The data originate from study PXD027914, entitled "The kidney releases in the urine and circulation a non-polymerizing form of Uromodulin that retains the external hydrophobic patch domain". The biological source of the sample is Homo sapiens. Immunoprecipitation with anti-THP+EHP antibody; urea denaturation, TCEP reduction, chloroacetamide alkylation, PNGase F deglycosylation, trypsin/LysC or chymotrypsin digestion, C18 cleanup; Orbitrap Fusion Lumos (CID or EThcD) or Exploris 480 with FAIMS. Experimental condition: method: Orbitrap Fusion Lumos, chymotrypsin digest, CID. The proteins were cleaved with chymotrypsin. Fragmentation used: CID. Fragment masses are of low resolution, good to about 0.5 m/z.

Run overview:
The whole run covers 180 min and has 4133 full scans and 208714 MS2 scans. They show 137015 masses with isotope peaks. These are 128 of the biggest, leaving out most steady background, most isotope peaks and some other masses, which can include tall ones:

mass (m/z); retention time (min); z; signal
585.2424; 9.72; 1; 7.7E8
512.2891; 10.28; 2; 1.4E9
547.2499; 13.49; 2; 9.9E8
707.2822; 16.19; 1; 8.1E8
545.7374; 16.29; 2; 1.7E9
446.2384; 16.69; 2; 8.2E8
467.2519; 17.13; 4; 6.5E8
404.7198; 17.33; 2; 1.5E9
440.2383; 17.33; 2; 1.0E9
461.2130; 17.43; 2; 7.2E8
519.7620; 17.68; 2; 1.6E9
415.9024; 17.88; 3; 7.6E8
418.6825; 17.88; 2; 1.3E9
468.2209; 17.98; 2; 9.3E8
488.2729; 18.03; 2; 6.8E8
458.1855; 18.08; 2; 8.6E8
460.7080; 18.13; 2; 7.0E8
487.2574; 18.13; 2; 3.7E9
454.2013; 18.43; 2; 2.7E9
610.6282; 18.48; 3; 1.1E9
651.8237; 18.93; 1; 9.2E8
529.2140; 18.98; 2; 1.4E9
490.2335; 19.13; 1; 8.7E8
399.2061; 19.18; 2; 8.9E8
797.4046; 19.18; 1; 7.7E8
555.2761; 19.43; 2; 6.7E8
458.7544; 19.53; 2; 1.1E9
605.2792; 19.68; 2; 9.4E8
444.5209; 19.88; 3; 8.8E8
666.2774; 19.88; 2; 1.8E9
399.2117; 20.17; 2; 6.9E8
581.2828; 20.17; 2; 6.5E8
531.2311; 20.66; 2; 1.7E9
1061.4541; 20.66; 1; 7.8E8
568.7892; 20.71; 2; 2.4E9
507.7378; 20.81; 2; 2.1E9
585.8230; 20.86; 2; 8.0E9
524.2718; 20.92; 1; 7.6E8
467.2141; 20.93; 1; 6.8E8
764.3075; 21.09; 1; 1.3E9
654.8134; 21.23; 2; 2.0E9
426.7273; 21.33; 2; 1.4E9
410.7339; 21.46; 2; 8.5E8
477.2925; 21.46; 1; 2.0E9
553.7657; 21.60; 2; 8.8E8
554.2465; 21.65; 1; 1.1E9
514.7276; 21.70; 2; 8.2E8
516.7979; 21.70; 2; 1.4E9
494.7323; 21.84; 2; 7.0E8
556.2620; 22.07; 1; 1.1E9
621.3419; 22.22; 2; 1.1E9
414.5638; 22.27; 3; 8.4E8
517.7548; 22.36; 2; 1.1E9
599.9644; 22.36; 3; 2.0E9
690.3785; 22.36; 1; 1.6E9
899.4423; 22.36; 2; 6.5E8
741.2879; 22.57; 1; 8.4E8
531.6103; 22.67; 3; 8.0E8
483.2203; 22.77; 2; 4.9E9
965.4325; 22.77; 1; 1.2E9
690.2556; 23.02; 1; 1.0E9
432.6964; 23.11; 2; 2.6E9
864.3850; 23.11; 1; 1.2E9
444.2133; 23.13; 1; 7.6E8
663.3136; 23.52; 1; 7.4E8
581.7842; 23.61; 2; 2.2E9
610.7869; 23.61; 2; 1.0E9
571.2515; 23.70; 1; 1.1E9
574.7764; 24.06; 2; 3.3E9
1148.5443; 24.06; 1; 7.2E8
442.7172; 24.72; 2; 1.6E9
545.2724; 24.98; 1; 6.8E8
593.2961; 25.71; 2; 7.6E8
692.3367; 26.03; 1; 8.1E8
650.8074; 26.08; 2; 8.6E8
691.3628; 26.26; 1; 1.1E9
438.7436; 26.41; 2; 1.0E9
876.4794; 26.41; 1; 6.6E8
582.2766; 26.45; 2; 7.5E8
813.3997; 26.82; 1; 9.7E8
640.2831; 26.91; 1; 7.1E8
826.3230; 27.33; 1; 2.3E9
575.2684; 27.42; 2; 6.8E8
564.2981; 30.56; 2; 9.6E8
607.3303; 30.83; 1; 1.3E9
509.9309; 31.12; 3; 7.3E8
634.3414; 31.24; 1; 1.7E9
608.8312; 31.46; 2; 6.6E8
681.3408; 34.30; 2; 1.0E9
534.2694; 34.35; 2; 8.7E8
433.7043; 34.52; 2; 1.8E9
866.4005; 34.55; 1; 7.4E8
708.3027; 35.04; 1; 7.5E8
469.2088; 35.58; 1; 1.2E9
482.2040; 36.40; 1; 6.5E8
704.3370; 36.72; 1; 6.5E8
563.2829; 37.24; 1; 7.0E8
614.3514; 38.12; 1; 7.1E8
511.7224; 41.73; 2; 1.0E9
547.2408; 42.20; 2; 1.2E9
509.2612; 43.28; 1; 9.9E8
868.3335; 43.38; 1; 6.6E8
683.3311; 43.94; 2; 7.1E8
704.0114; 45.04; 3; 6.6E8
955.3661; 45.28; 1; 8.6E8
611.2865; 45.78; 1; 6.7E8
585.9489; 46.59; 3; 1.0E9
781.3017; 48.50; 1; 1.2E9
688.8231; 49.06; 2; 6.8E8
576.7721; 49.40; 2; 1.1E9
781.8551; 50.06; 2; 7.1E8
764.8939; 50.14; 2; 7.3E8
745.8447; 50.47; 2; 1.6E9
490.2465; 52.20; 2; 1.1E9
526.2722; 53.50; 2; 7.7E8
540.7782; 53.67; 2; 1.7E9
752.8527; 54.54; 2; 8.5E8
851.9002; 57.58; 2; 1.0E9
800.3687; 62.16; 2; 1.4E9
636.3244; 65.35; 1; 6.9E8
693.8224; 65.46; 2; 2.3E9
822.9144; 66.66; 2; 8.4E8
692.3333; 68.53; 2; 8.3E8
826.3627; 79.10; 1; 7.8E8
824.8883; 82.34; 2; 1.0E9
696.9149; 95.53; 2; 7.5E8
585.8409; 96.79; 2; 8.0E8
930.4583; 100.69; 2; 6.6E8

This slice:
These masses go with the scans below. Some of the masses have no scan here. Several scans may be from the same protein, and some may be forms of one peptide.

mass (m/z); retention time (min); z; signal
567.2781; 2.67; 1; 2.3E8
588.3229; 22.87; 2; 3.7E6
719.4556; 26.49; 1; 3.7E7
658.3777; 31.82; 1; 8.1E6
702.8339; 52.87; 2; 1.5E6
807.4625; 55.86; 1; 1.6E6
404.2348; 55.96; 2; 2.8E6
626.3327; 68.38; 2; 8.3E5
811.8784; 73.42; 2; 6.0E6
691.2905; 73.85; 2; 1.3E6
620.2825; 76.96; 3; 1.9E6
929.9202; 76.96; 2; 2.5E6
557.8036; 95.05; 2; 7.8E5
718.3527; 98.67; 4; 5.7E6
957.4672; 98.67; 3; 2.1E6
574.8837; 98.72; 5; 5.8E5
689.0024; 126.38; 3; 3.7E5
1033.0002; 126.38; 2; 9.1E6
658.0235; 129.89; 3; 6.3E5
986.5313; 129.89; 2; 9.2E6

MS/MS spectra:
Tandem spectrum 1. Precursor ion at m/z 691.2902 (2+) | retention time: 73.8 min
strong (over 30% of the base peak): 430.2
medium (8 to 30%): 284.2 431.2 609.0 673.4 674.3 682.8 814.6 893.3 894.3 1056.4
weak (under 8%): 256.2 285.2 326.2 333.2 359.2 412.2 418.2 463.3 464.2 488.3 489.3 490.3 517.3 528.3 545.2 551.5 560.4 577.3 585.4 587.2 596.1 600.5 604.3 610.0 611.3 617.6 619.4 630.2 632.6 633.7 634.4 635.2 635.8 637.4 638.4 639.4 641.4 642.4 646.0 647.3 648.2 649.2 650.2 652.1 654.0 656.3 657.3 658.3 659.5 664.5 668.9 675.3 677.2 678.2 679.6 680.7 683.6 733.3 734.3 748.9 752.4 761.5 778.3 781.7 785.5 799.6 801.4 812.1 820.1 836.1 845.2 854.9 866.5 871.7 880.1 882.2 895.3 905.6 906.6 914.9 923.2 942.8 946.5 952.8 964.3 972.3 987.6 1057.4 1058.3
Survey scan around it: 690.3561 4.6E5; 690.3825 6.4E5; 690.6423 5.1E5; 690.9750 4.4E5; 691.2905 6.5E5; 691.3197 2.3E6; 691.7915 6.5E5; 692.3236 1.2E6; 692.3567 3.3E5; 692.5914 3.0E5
Peak labels:
ion	m/z
y3 +HN(deam)F	418.2
y4 +V	517.3
y5 +S	604.3
y6 +E	733.3
y7 +C(cam)	893.3
y8 +Y	1056.4
b3 +DPL	326.2
b4 +Y	489.3
b5 +C(cam)	649.2
b6 +E	778.3
b10^2	609.0
y5-NH3	587.2
b4 13C	490.3
y8 13C	1057.4
Peptide: DPLYC(cam)ESVHN(deam)F, probability 0.95
Source protein: Prostatic acid phosphatase (ACP3, P15309)

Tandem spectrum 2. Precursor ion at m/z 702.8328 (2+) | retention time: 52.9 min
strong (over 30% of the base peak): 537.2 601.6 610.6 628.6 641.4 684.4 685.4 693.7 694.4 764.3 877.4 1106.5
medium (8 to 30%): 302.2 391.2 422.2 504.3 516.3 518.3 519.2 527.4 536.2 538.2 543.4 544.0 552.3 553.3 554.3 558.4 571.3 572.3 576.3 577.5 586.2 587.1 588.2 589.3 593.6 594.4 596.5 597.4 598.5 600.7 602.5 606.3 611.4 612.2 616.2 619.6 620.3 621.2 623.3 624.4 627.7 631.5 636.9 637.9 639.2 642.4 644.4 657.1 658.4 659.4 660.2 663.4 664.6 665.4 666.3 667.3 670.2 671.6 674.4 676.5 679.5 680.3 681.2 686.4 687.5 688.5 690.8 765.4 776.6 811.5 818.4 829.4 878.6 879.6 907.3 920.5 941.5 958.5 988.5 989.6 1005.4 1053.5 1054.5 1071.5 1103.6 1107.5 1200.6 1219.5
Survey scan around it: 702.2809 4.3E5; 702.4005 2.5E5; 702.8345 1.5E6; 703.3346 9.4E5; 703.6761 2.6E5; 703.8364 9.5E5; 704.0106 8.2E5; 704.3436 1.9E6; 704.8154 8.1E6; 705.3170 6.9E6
Peak labels:
ion	m/z
y4	576.3
y6 +GM	764.3
y7 +L	877.4
y8 +Q	1005.4
y9 +T	1106.5
y10 +L	1219.5
y10^2	610.6
b6	641.4
b8 +GM	829.4
b9 +E	958.5
y8-NH3	988.5
b6-H2O	623.3
b9-NH3	941.5
precursor-H2O^2	693.7
y4 13C	577.5
b6 13C	642.4
y6 13C	765.4
y9 13C	1107.5
Peptide: GQLTQLGMEQHY, probability 0.99
Source protein: Prostatic acid phosphatase (ACP3, P15309)

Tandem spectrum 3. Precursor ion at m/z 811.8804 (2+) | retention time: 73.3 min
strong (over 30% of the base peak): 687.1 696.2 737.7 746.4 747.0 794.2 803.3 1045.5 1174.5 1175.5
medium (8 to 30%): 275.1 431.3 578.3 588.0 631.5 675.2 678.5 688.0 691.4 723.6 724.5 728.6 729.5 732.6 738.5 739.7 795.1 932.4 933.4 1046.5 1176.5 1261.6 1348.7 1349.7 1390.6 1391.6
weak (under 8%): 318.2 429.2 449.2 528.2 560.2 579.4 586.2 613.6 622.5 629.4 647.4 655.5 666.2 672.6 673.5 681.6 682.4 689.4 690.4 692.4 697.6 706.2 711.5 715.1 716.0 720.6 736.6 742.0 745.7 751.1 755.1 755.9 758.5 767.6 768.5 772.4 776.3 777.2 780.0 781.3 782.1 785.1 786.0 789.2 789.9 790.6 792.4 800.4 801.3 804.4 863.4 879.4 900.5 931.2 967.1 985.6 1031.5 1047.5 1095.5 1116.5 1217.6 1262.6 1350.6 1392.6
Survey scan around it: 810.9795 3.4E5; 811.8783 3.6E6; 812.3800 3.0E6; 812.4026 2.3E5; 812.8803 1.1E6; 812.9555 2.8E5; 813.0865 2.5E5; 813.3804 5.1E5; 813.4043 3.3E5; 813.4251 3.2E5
Peak labels:
ion	m/z
y4	449.2
y5 +E	578.3
y6 +L	691.4
y9 +FQE	1095.5
y11 +PR	1348.7
b2 +NC(cam)	275.1
b4 +PR	528.2
b7 +FQE	932.4
b8 +L	1045.5
b9 +E	1174.5
b9^2	588.0
b10 +S	1261.6
b10^2	631.5
b11 +E	1390.6
b12^2 +T	746.4
y4-H2O	431.3
y5-H2O	560.2
a5	647.4
b5 or y11^2	675.2
y5 13C	579.4
y6 13C	692.4
b7 13C	933.4
b8 13C	1046.5
b10 13C	1262.6
y11 13C	1349.7
Peptide: NC(cam)PRFQELESETL, probability 0.99
Source protein: Prostatic acid phosphatase (ACP3, P15309)

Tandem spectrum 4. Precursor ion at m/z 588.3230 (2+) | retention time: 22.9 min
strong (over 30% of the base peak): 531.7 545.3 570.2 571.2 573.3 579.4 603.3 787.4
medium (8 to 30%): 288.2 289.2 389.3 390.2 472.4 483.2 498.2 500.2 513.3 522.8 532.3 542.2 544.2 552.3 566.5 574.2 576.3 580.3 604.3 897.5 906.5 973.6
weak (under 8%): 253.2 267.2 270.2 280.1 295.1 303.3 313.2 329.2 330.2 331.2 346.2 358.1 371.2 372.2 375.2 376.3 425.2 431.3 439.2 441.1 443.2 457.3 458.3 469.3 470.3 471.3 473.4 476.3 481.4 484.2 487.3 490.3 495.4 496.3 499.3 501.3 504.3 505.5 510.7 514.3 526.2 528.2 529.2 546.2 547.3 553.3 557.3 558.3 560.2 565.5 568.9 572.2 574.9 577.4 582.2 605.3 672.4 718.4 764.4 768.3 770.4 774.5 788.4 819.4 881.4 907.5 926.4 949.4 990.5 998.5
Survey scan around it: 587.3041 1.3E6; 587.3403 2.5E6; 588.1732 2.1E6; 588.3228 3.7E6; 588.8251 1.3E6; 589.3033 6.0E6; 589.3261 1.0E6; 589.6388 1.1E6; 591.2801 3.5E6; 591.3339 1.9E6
Peak labels:
ion	m/z
y3 +RTL	389.3
y4 +D	504.3
y5 +V	603.3
y6 +D	718.4
y7 +T	819.4
y8 +S	906.5
y9^2 +R	531.7
b2 +IR	270.2
b5 +STD	573.3
b6 +V	672.4
b7 +D	787.4
b8^2 +R	472.4
y3-H2O	371.2
b2-NH3	253.2
b7-NH3	770.4
b8-NH3	926.4
a3	329.2
b9^2 or y9-H2O^2	522.8
precursor-H2O^2	579.4
y3 13C	390.2
b5 13C	574.2
y5 13C	604.3
b7 13C	788.4
y8 13C	907.5
Peptide: IRSTDVDRTL, probability 0.99
Source protein: Prostatic acid phosphatase (ACP3, P15309)

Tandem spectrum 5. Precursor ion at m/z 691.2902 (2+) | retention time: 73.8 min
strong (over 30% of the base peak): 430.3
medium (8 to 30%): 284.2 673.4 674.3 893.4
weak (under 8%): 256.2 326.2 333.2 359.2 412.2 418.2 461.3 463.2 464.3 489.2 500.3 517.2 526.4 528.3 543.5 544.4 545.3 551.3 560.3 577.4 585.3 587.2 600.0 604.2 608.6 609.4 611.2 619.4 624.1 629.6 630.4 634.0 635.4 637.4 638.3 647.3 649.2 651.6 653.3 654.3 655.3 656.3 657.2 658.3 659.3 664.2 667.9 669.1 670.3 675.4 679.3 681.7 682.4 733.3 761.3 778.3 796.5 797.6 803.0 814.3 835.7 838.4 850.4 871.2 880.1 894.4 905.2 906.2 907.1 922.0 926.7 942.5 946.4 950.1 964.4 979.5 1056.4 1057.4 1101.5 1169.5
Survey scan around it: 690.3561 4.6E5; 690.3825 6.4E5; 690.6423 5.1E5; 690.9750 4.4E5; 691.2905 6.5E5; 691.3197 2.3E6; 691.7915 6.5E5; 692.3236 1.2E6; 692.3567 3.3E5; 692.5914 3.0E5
Same precursor as scan 1 and at about the same time. Shared peaks include that scan's b3, b4, y4, y5, y6, y7 and y8.
Peak labels:
ion	m/z
y4	517.2
y5 +S	604.2
y6 +E	733.3
y7 +C(cam)	893.4
y8 +Y	1056.4
y10^2 +PL	634.0
b3 +DPL	326.2
b4 +Y	489.2
y5-NH3	587.2
precursor-H2O^2	682.4
y7 13C	894.4
y8 13C	1057.4
Peptide: DPLYC(cam)ESVHN(deam)F, probability 0.98
Source protein: Prostatic acid phosphatase (ACP3, P15309)

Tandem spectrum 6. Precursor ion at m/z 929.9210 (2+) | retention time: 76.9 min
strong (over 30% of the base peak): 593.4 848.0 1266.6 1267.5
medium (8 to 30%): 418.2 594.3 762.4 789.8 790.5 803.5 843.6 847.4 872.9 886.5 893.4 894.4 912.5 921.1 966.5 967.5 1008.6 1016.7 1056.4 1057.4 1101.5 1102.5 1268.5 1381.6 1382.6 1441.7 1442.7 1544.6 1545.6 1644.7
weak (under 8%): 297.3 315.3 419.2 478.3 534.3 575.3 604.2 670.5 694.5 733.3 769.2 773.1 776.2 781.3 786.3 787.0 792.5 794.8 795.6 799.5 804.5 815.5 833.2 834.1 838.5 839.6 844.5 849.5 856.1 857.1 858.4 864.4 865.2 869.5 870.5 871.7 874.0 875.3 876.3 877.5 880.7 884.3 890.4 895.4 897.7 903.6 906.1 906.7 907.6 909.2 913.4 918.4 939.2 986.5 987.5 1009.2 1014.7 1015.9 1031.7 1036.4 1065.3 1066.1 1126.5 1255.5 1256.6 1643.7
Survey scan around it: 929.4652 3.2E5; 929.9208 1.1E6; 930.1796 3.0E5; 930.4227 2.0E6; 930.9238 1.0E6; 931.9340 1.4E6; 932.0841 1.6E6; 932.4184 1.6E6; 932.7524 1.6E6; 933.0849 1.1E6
Relative to scan 1, this peptide measures about 477.26 Da heavier. Recurring here: scan 1's y3, y5, y6, y7 and y8. Shifted by that mass, divided by the ion's charge: scan 1's b3 to 803.5 (b7 here), b4 to 966.5 (b8 here), b5 to 1126.5 (b9 here), b6 to 1255.5 (b10 here), b10^2 to 847.4 (b14^2 here).
Peak labels:
ion	m/z
y3 +HN(deam)F	418.2
y5 +SV	604.2
y6 +E	733.3
y7 +C(cam)	893.4
y8 +Y	1056.4
y10 +PL	1266.6
y11 +D	1381.6
y12 +Y	1544.6
y13 +V	1643.7
y14^2 +K	886.5
b3 +SKV	315.3
b4 +Y	478.3
b5 +D	593.4
b7 +PL	803.5
b8 +Y	966.5
b9 +C(cam)	1126.5
b10 +E	1255.5
b12 +SV	1441.7
b13^2 +H	789.8
b14^2 +N(deam)	847.4
b3-H2O	297.3
b5-H2O	575.3
b7-NH3	786.3
precursor-H2O^2	921.1
y3 13C	419.2
b5 13C	594.3
b7 13C	804.5
y7 13C	894.4
b8 13C	967.5
y8 13C	1057.4
b10 13C	1256.6
y10 13C	1267.5
y11 13C	1382.6
b12 13C	1442.7
Peptide: SKVYDPLYC(cam)ESVHN(deam)F, probability 0.95
Source protein: Prostatic acid phosphatase (ACP3, P15309)

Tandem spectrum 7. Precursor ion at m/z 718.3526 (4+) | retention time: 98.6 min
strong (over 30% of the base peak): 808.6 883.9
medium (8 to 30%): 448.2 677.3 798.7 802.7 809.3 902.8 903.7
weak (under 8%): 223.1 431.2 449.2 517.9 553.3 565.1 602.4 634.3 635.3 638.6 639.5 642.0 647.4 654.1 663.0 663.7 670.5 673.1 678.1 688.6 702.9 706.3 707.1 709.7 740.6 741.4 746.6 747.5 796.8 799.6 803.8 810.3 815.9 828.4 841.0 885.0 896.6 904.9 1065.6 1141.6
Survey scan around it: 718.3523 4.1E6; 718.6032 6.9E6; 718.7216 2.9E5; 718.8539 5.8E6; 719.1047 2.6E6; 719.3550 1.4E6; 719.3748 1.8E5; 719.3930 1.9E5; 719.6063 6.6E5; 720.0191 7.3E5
Peak labels:
ion	m/z
y2 +GF	223.1
y4 +PQ	448.2
y5 +W	634.3
y7 +SS	808.6
b11^2	642.0
b14^2 +PTD	798.7
b16^2 +PI	903.7
b23^3	883.9
y4-NH3	431.2
y21^3 or b21-H2O^3	802.7
b24^3 or b8-NH3	902.8
Peptide: RHGDRSPIDTFPTDPIKESSWPQGF, probability 0.99
Source protein: Prostatic acid phosphatase (ACP3, P15309)

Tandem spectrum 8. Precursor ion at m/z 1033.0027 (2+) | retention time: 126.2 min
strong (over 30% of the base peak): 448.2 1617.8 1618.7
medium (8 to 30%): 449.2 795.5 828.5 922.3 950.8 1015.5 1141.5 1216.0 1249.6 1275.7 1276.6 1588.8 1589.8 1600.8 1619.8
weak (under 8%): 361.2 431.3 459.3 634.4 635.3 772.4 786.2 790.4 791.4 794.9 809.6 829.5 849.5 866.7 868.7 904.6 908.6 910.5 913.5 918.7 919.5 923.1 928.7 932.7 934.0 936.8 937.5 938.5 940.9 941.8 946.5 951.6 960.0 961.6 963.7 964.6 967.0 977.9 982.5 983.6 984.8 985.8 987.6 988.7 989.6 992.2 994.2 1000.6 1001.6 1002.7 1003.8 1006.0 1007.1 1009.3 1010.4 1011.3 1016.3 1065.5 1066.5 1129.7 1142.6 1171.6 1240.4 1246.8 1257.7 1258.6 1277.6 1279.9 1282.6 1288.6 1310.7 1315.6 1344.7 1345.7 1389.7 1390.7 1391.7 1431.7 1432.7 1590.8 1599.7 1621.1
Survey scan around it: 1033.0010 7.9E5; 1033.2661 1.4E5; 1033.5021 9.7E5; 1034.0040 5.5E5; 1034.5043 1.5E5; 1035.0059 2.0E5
Peak labels:
ion	m/z
y4	448.2
y5 +W	634.4
y8 +ESS	937.5
y9 +K	1065.5
y11 +PI	1275.7
y12 +D	1390.7
y14 +PT	1588.8
y14^2	794.9
b9	1000.6
b12 +KES	1344.7
b13 +S	1431.7
b14 +W	1617.8
b16^2 +PQ	922.3
b17^2 +G	950.8
y4-NH3	431.3
y11-NH3	1258.6
b4-H2O	459.3
b7-H2O	772.4
b9-H2O	982.5
b14-H2O	1599.7
b14-NH3	1600.8
y5 13C	635.3
y9 13C	1066.5
y11 13C	1276.6
b12 13C	1345.7
y12 13C	1391.7
b13 13C	1432.7
y14 13C	1589.8
Peptide: IDTFPTDPIKESSWPQGF, probability 0.99
Source protein: Prostatic acid phosphatase (ACP3, P15309)

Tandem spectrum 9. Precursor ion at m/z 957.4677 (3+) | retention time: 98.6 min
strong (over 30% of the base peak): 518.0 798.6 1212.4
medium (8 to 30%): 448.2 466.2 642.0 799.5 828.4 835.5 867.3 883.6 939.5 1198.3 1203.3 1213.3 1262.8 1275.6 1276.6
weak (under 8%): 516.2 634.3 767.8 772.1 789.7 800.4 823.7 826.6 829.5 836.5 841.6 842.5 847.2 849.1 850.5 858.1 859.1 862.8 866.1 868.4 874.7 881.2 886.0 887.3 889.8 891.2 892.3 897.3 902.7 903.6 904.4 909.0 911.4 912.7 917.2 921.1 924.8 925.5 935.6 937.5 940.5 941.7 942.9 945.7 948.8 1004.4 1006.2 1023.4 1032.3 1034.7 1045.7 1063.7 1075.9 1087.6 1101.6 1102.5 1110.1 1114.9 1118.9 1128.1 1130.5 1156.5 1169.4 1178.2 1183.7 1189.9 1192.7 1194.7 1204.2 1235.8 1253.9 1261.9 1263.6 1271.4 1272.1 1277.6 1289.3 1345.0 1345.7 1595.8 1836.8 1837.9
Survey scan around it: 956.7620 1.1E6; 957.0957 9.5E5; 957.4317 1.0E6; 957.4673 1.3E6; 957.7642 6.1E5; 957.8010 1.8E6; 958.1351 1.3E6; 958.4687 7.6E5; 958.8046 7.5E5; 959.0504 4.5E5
The same neutral mass as scan 7, in a different charge state and at about the same time. Recurring here: that scan's b11^2, b14^2, b16^2, b23^3, y4 and y5.
Peak labels:
ion	m/z
y4	448.2
y5 +W	634.3
y8 +ESS	937.5
y11 +PIK	1275.6
y16	1836.8
y23^2	1289.3
b4	466.2
b9^2	518.0
b11^2 +TF	642.0
b14 +PTD	1595.8
b14^2	798.6
b16^2 +PI	903.6
b21^2	1212.4
b23^3 +PQ	883.6
y21^2 or b21-H2O^2	1203.3
y11 13C	1276.6
y16 13C	1837.9
Peptide: RHGDRSPIDTFPTDPIKESSWPQGF, probability 0.99
Source protein: Prostatic acid phosphatase (ACP3, P15309)

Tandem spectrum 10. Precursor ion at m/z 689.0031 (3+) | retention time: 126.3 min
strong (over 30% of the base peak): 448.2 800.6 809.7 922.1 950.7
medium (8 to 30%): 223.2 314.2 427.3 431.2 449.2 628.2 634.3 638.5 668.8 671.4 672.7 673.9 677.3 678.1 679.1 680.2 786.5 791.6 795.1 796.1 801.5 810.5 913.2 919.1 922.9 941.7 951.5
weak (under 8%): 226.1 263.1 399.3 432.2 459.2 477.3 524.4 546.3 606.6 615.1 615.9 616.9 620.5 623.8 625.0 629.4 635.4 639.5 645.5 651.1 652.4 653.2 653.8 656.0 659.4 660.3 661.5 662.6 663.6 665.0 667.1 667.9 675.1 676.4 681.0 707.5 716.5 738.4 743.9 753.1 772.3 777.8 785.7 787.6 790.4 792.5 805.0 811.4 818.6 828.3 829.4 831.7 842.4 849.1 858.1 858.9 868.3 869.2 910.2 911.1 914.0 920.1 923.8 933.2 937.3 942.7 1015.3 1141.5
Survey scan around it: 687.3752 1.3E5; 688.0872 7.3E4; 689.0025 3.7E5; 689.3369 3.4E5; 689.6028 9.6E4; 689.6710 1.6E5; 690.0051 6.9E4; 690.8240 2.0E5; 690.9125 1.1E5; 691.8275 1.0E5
The same neutral mass as scan 8, in a different charge state and at about the same time. Shared peaks include that scan's b16^2, b17^2, y4, y5, y8 and y14^2.
Peak labels:
ion	m/z
y2 +GF	223.2
y4 +PQ	448.2
y5 +W	634.3
y8 +ESS	937.3
y11^2 +PIK	638.5
y14^2 +PTD	795.1
y16^2 +TF	919.1
b4	477.3
b12^2	672.7
b14^2 +SW	809.7
b16^2 +PQ	922.1
b17^2 +G	950.7
y4-NH3	431.2
b4-H2O	459.2
b14-H2O^2	800.6
b16-H2O^2	913.2
y4-NH3 13C	432.2
y4 13C	449.2
y5 13C	635.4
Peptide: IDTFPTDPIKESSWPQGF, probability 0.99
Source protein: Prostatic acid phosphatase (ACP3, P15309)

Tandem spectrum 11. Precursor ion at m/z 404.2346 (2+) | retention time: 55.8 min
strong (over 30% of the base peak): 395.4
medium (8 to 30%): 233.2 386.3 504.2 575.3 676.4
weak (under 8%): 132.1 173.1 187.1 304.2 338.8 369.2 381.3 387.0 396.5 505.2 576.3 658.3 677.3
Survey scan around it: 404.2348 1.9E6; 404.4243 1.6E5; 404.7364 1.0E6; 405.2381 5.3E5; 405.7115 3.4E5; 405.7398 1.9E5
Peak labels:
ion	m/z
y1 +L	132.1
y2 +T	233.2
y3 +A	304.2
b4	504.2
b5 +A	575.3
b6 +T	676.4
b6^2	338.8
b6-H2O	658.3
precursor-H2O^2	395.4
b4 13C	505.2
b5 13C	576.3
b6 13C	677.3
Peptide: KDFIATL, probability 0.98
Source protein: Prostatic acid phosphatase (ACP3, P15309)

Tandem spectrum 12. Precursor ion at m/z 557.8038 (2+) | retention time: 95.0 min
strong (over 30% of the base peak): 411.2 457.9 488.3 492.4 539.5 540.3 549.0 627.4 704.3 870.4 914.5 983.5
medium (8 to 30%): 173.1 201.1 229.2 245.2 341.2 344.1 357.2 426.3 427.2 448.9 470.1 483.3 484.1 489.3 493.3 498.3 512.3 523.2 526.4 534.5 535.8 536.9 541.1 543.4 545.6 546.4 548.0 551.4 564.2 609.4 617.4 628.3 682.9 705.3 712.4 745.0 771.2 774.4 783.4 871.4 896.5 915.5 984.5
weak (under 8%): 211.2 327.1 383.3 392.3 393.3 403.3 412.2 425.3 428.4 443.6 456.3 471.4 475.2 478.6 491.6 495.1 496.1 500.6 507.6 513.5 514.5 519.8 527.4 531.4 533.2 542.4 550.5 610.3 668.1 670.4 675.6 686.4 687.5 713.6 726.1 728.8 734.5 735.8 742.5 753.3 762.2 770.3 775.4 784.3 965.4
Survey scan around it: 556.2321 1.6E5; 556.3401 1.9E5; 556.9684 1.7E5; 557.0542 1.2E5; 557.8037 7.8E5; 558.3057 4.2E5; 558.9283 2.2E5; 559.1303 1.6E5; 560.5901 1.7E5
Peak labels:
ion	m/z
y2 +LL	245.2
y4 +DQ	488.3
y5 +E	617.4
y6 +S	704.3
y8 +PL	914.5
b2 +TV	201.1
b4 +PL	411.2
b5 +S	498.3
b6 +E	627.4
b7 +D	742.5
b8 +Q	870.4
b9 +L	983.5
y6-H2O	686.4
y8-H2O	896.5
b4-H2O	393.3
b6-H2O	609.4
a2	173.1
a4	383.3
precursor-H2O^2	549.0
b4 13C	412.2
y4 13C	489.3
b6-H2O 13C	610.3
b6 13C	628.3
y6 13C	705.3
b8 13C	871.4
y8 13C	915.5
b9 13C	984.5
Peptide: TVPLSEDQLL, probability 0.99
Source protein: Prostatic acid phosphatase (ACP3, P15309)

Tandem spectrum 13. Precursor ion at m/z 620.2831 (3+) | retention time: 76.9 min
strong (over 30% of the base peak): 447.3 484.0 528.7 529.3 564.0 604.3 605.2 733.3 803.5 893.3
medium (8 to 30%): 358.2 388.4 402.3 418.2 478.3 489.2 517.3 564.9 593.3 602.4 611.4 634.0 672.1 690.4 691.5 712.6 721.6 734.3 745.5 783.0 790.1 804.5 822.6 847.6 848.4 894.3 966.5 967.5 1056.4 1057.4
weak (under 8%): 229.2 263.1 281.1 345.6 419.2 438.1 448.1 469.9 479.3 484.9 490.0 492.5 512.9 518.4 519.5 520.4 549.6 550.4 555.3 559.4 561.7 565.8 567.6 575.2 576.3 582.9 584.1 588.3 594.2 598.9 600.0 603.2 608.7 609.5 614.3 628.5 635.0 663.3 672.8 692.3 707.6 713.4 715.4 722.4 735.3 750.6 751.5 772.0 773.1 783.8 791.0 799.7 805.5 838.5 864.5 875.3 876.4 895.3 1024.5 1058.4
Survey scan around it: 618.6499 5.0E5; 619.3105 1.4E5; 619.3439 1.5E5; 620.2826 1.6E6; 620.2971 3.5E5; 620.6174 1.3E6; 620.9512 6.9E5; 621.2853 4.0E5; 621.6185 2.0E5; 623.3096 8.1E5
The same neutral mass as scan 6, in a different charge state and at about the same time. The peaks in common include that scan's b8, b13^2, b14^2, y3, y5, y6, y7 and y8.
Peak labels:
ion	m/z
y2 +N(deam)F	281.1
y3 +H	418.2
y4 +V	517.3
y5 +S	604.3
y6 +E	733.3
y7 +C(cam)	893.3
y7^2	447.3
y8 +Y	1056.4
y8^2	528.7
y10^2 +PL	634.0
y11^2 +D	691.5
y13^2 +VY	822.6
b4	478.3
b5 +D	593.3
b6 +P	690.4
b7 +L	803.5
b7^2	402.3
b8 +Y	966.5
b8^2	484.0
b9^2 +C(cam)	564.0
b11^2 +ES	672.1
b12^2 +V	721.6
b13^2 +H	790.1
b14^2 +N(deam)	847.6
y2-H2O	263.1
b12-H2O^2	712.6
y3 13C	419.2
b4 13C	479.3
b5 13C	594.2
y6 13C	734.3
b7 13C	804.5
y7 13C	894.3
b8 13C	967.5
y8 13C	1057.4
Peptide: SKVYDPLYC(cam)ESVHN(deam)F, probability 0.98
Source protein: Prostatic acid phosphatase (ACP3, P15309)

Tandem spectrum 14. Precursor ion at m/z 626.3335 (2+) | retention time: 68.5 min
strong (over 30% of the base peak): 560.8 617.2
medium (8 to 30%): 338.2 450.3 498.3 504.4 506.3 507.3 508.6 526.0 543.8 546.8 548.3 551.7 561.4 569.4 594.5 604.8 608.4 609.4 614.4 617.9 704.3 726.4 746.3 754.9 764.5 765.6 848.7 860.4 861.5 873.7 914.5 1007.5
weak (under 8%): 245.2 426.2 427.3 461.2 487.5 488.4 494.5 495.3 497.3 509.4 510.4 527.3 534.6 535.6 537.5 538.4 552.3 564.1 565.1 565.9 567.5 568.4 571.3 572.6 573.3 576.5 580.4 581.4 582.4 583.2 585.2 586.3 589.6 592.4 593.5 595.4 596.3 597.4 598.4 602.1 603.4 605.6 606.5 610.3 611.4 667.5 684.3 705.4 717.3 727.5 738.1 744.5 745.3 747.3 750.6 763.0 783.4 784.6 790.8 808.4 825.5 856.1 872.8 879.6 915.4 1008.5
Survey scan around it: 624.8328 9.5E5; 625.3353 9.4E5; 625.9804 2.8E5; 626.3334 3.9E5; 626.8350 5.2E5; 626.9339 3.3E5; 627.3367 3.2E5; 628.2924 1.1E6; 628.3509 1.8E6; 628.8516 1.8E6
Compared with scan 12, this peptide measures about 137.06 Da heavier. The peaks in common include that scan's y2, y6 and y8. Moved by the same mass: that scan's b2 to 338.2 (b3 here), b4 to 548.3 (b5 here), b6 to 764.5 (b7 here), b8 to 1007.5 (b9 here).
Peak labels:
ion	m/z
y2 +LL	245.2
y6	704.3
y8 +PL	914.5
b3 +HTV	338.2
b5 +PL	548.3
b7 +SE	764.5
b9 +DQ	1007.5
b9^2	504.4
b10^2 +L	560.8
b7-H2O	746.3
b8-H2O	861.5
y6 13C	705.4
b7-H2O 13C	747.3
y8 13C	915.4
b9 13C	1008.5
Peptide: HTVPLSEDQLL, probability 0.99
Source protein: Prostatic acid phosphatase (ACP3, P15309)

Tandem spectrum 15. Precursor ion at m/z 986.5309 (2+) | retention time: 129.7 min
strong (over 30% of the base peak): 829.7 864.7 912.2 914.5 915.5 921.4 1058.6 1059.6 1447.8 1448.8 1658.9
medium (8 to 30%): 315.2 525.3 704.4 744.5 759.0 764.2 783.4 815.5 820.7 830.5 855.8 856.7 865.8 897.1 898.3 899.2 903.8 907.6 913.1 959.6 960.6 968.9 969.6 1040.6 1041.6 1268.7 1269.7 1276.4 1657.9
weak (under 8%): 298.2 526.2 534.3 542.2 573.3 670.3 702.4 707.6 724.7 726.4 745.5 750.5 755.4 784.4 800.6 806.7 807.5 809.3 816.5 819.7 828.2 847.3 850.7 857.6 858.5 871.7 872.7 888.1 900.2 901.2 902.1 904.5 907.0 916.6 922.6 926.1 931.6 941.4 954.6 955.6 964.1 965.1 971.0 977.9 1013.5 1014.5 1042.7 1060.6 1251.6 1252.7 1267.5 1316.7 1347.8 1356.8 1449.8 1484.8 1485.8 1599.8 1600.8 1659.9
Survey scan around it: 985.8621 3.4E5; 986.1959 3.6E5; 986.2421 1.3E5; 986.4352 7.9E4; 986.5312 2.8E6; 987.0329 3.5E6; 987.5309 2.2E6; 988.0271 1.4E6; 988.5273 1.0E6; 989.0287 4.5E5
Against scan 14, this peptide measures about 720.39 Da heavier. Recurring here: that scan's y8. Moved by the same mass, divided by the ion's charge: that scan's b3 to 1058.6 (b9 here), b5 to 1268.7 (b11 here), b7 to 1484.8 (b13 here), b9^2 to 864.7 (b15^2 here).
Peak labels:
ion	m/z
y8	914.5
y9 +V	1013.5
y13	1447.8
y15 +PI	1657.9
y15^2	829.7
b2 +WQ	315.2
b4 +PI	525.3
b7 +PVH	858.5
b8 +T	959.6
b9 +V	1058.6
b11 +PL	1268.7
b13 +SE	1484.8
b14 +D	1599.8
b15^2 +Q	864.7
b2-NH3	298.2
b8-H2O	941.4
b9-H2O	1040.6
b9-NH3	1041.6
y6 or b6-NH3	704.4
b4 13C	526.2
y8 13C	915.5
b9-NH3 13C	1042.7
b9 13C	1059.6
b11 13C	1269.7
y13 13C	1448.8
b13 13C	1485.8
b14 13C	1600.8
Peptide: WQPIPVHTVPLSEDQLL, probability 0.99
Source protein: Prostatic acid phosphatase (ACP3, P15309)

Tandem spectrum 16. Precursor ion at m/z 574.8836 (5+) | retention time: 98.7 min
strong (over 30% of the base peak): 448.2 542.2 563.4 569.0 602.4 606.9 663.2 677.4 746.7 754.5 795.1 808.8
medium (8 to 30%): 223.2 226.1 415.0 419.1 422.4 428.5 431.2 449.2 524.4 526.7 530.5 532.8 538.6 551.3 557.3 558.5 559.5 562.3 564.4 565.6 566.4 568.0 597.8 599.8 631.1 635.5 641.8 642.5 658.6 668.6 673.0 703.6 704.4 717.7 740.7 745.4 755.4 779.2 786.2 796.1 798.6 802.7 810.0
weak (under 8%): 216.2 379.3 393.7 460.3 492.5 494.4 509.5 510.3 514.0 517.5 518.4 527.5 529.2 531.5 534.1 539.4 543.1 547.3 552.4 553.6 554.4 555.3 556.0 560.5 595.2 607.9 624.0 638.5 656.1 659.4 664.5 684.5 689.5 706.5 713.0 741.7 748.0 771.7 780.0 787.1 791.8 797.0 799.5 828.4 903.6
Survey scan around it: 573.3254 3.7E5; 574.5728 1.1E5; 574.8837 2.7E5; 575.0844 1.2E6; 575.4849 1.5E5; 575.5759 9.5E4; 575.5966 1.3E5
The same neutral mass as scan 7, in a different charge state and at about the same time. Shared peaks include scan 7's b14^2, y2 and y4.
Peak labels:
ion	m/z
y2 +GF	223.2
y4 +PQ	448.2
y14^2	795.1
b14^2	798.6
b21^3	808.8
y4-NH3	431.2
y13^2 or b20^3	746.7
y4 13C	449.2
Peptide: RHGDRSPIDTFPTDPIKESSWPQGF, probability 0.99
Source protein: Prostatic acid phosphatase (ACP3, P15309)

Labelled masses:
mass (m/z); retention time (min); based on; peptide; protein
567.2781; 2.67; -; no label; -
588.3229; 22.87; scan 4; IRSTDVDRTL; ACP3
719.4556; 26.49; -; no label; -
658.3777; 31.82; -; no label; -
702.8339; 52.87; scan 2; GQLTQLGMEQHY; ACP3
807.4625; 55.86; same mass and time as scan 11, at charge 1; KDFIATL; ACP3
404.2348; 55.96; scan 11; KDFIATL; ACP3
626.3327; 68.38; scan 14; HTVPLSEDQLL; ACP3
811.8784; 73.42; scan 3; NC(cam)PRFQELESETL; ACP3
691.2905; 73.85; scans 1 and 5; DPLYC(cam)ESVHN(deam)F; ACP3
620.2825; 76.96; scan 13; SKVYDPLYC(cam)ESVHN(deam)F; ACP3
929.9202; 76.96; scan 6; SKVYDPLYC(cam)ESVHN(deam)F; ACP3
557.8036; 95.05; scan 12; TVPLSEDQLL; ACP3
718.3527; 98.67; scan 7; RHGDRSPIDTFPTDPIKESSWPQGF; ACP3
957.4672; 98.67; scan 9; RHGDRSPIDTFPTDPIKESSWPQGF; ACP3
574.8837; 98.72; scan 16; RHGDRSPIDTFPTDPIKESSWPQGF; ACP3
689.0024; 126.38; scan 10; IDTFPTDPIKESSWPQGF; ACP3
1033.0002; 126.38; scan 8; IDTFPTDPIKESSWPQGF; ACP3
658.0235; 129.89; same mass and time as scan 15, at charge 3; WQPIPVHTVPLSEDQLL; ACP3
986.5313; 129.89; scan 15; WQPIPVHTVPLSEDQLL; ACP3

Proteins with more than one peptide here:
- Scans 1, 2, 3, 4, 5, 6, 7, 8, 9, 10, 11, 12, 13, 14, 15 and 16: 11 peptides of Prostatic acid phosphatase (ACP3, P15309). These scans cover residues 43-79, 104-113, 138-154, 160-172, 185-191 and 207-221 of its 386 residues.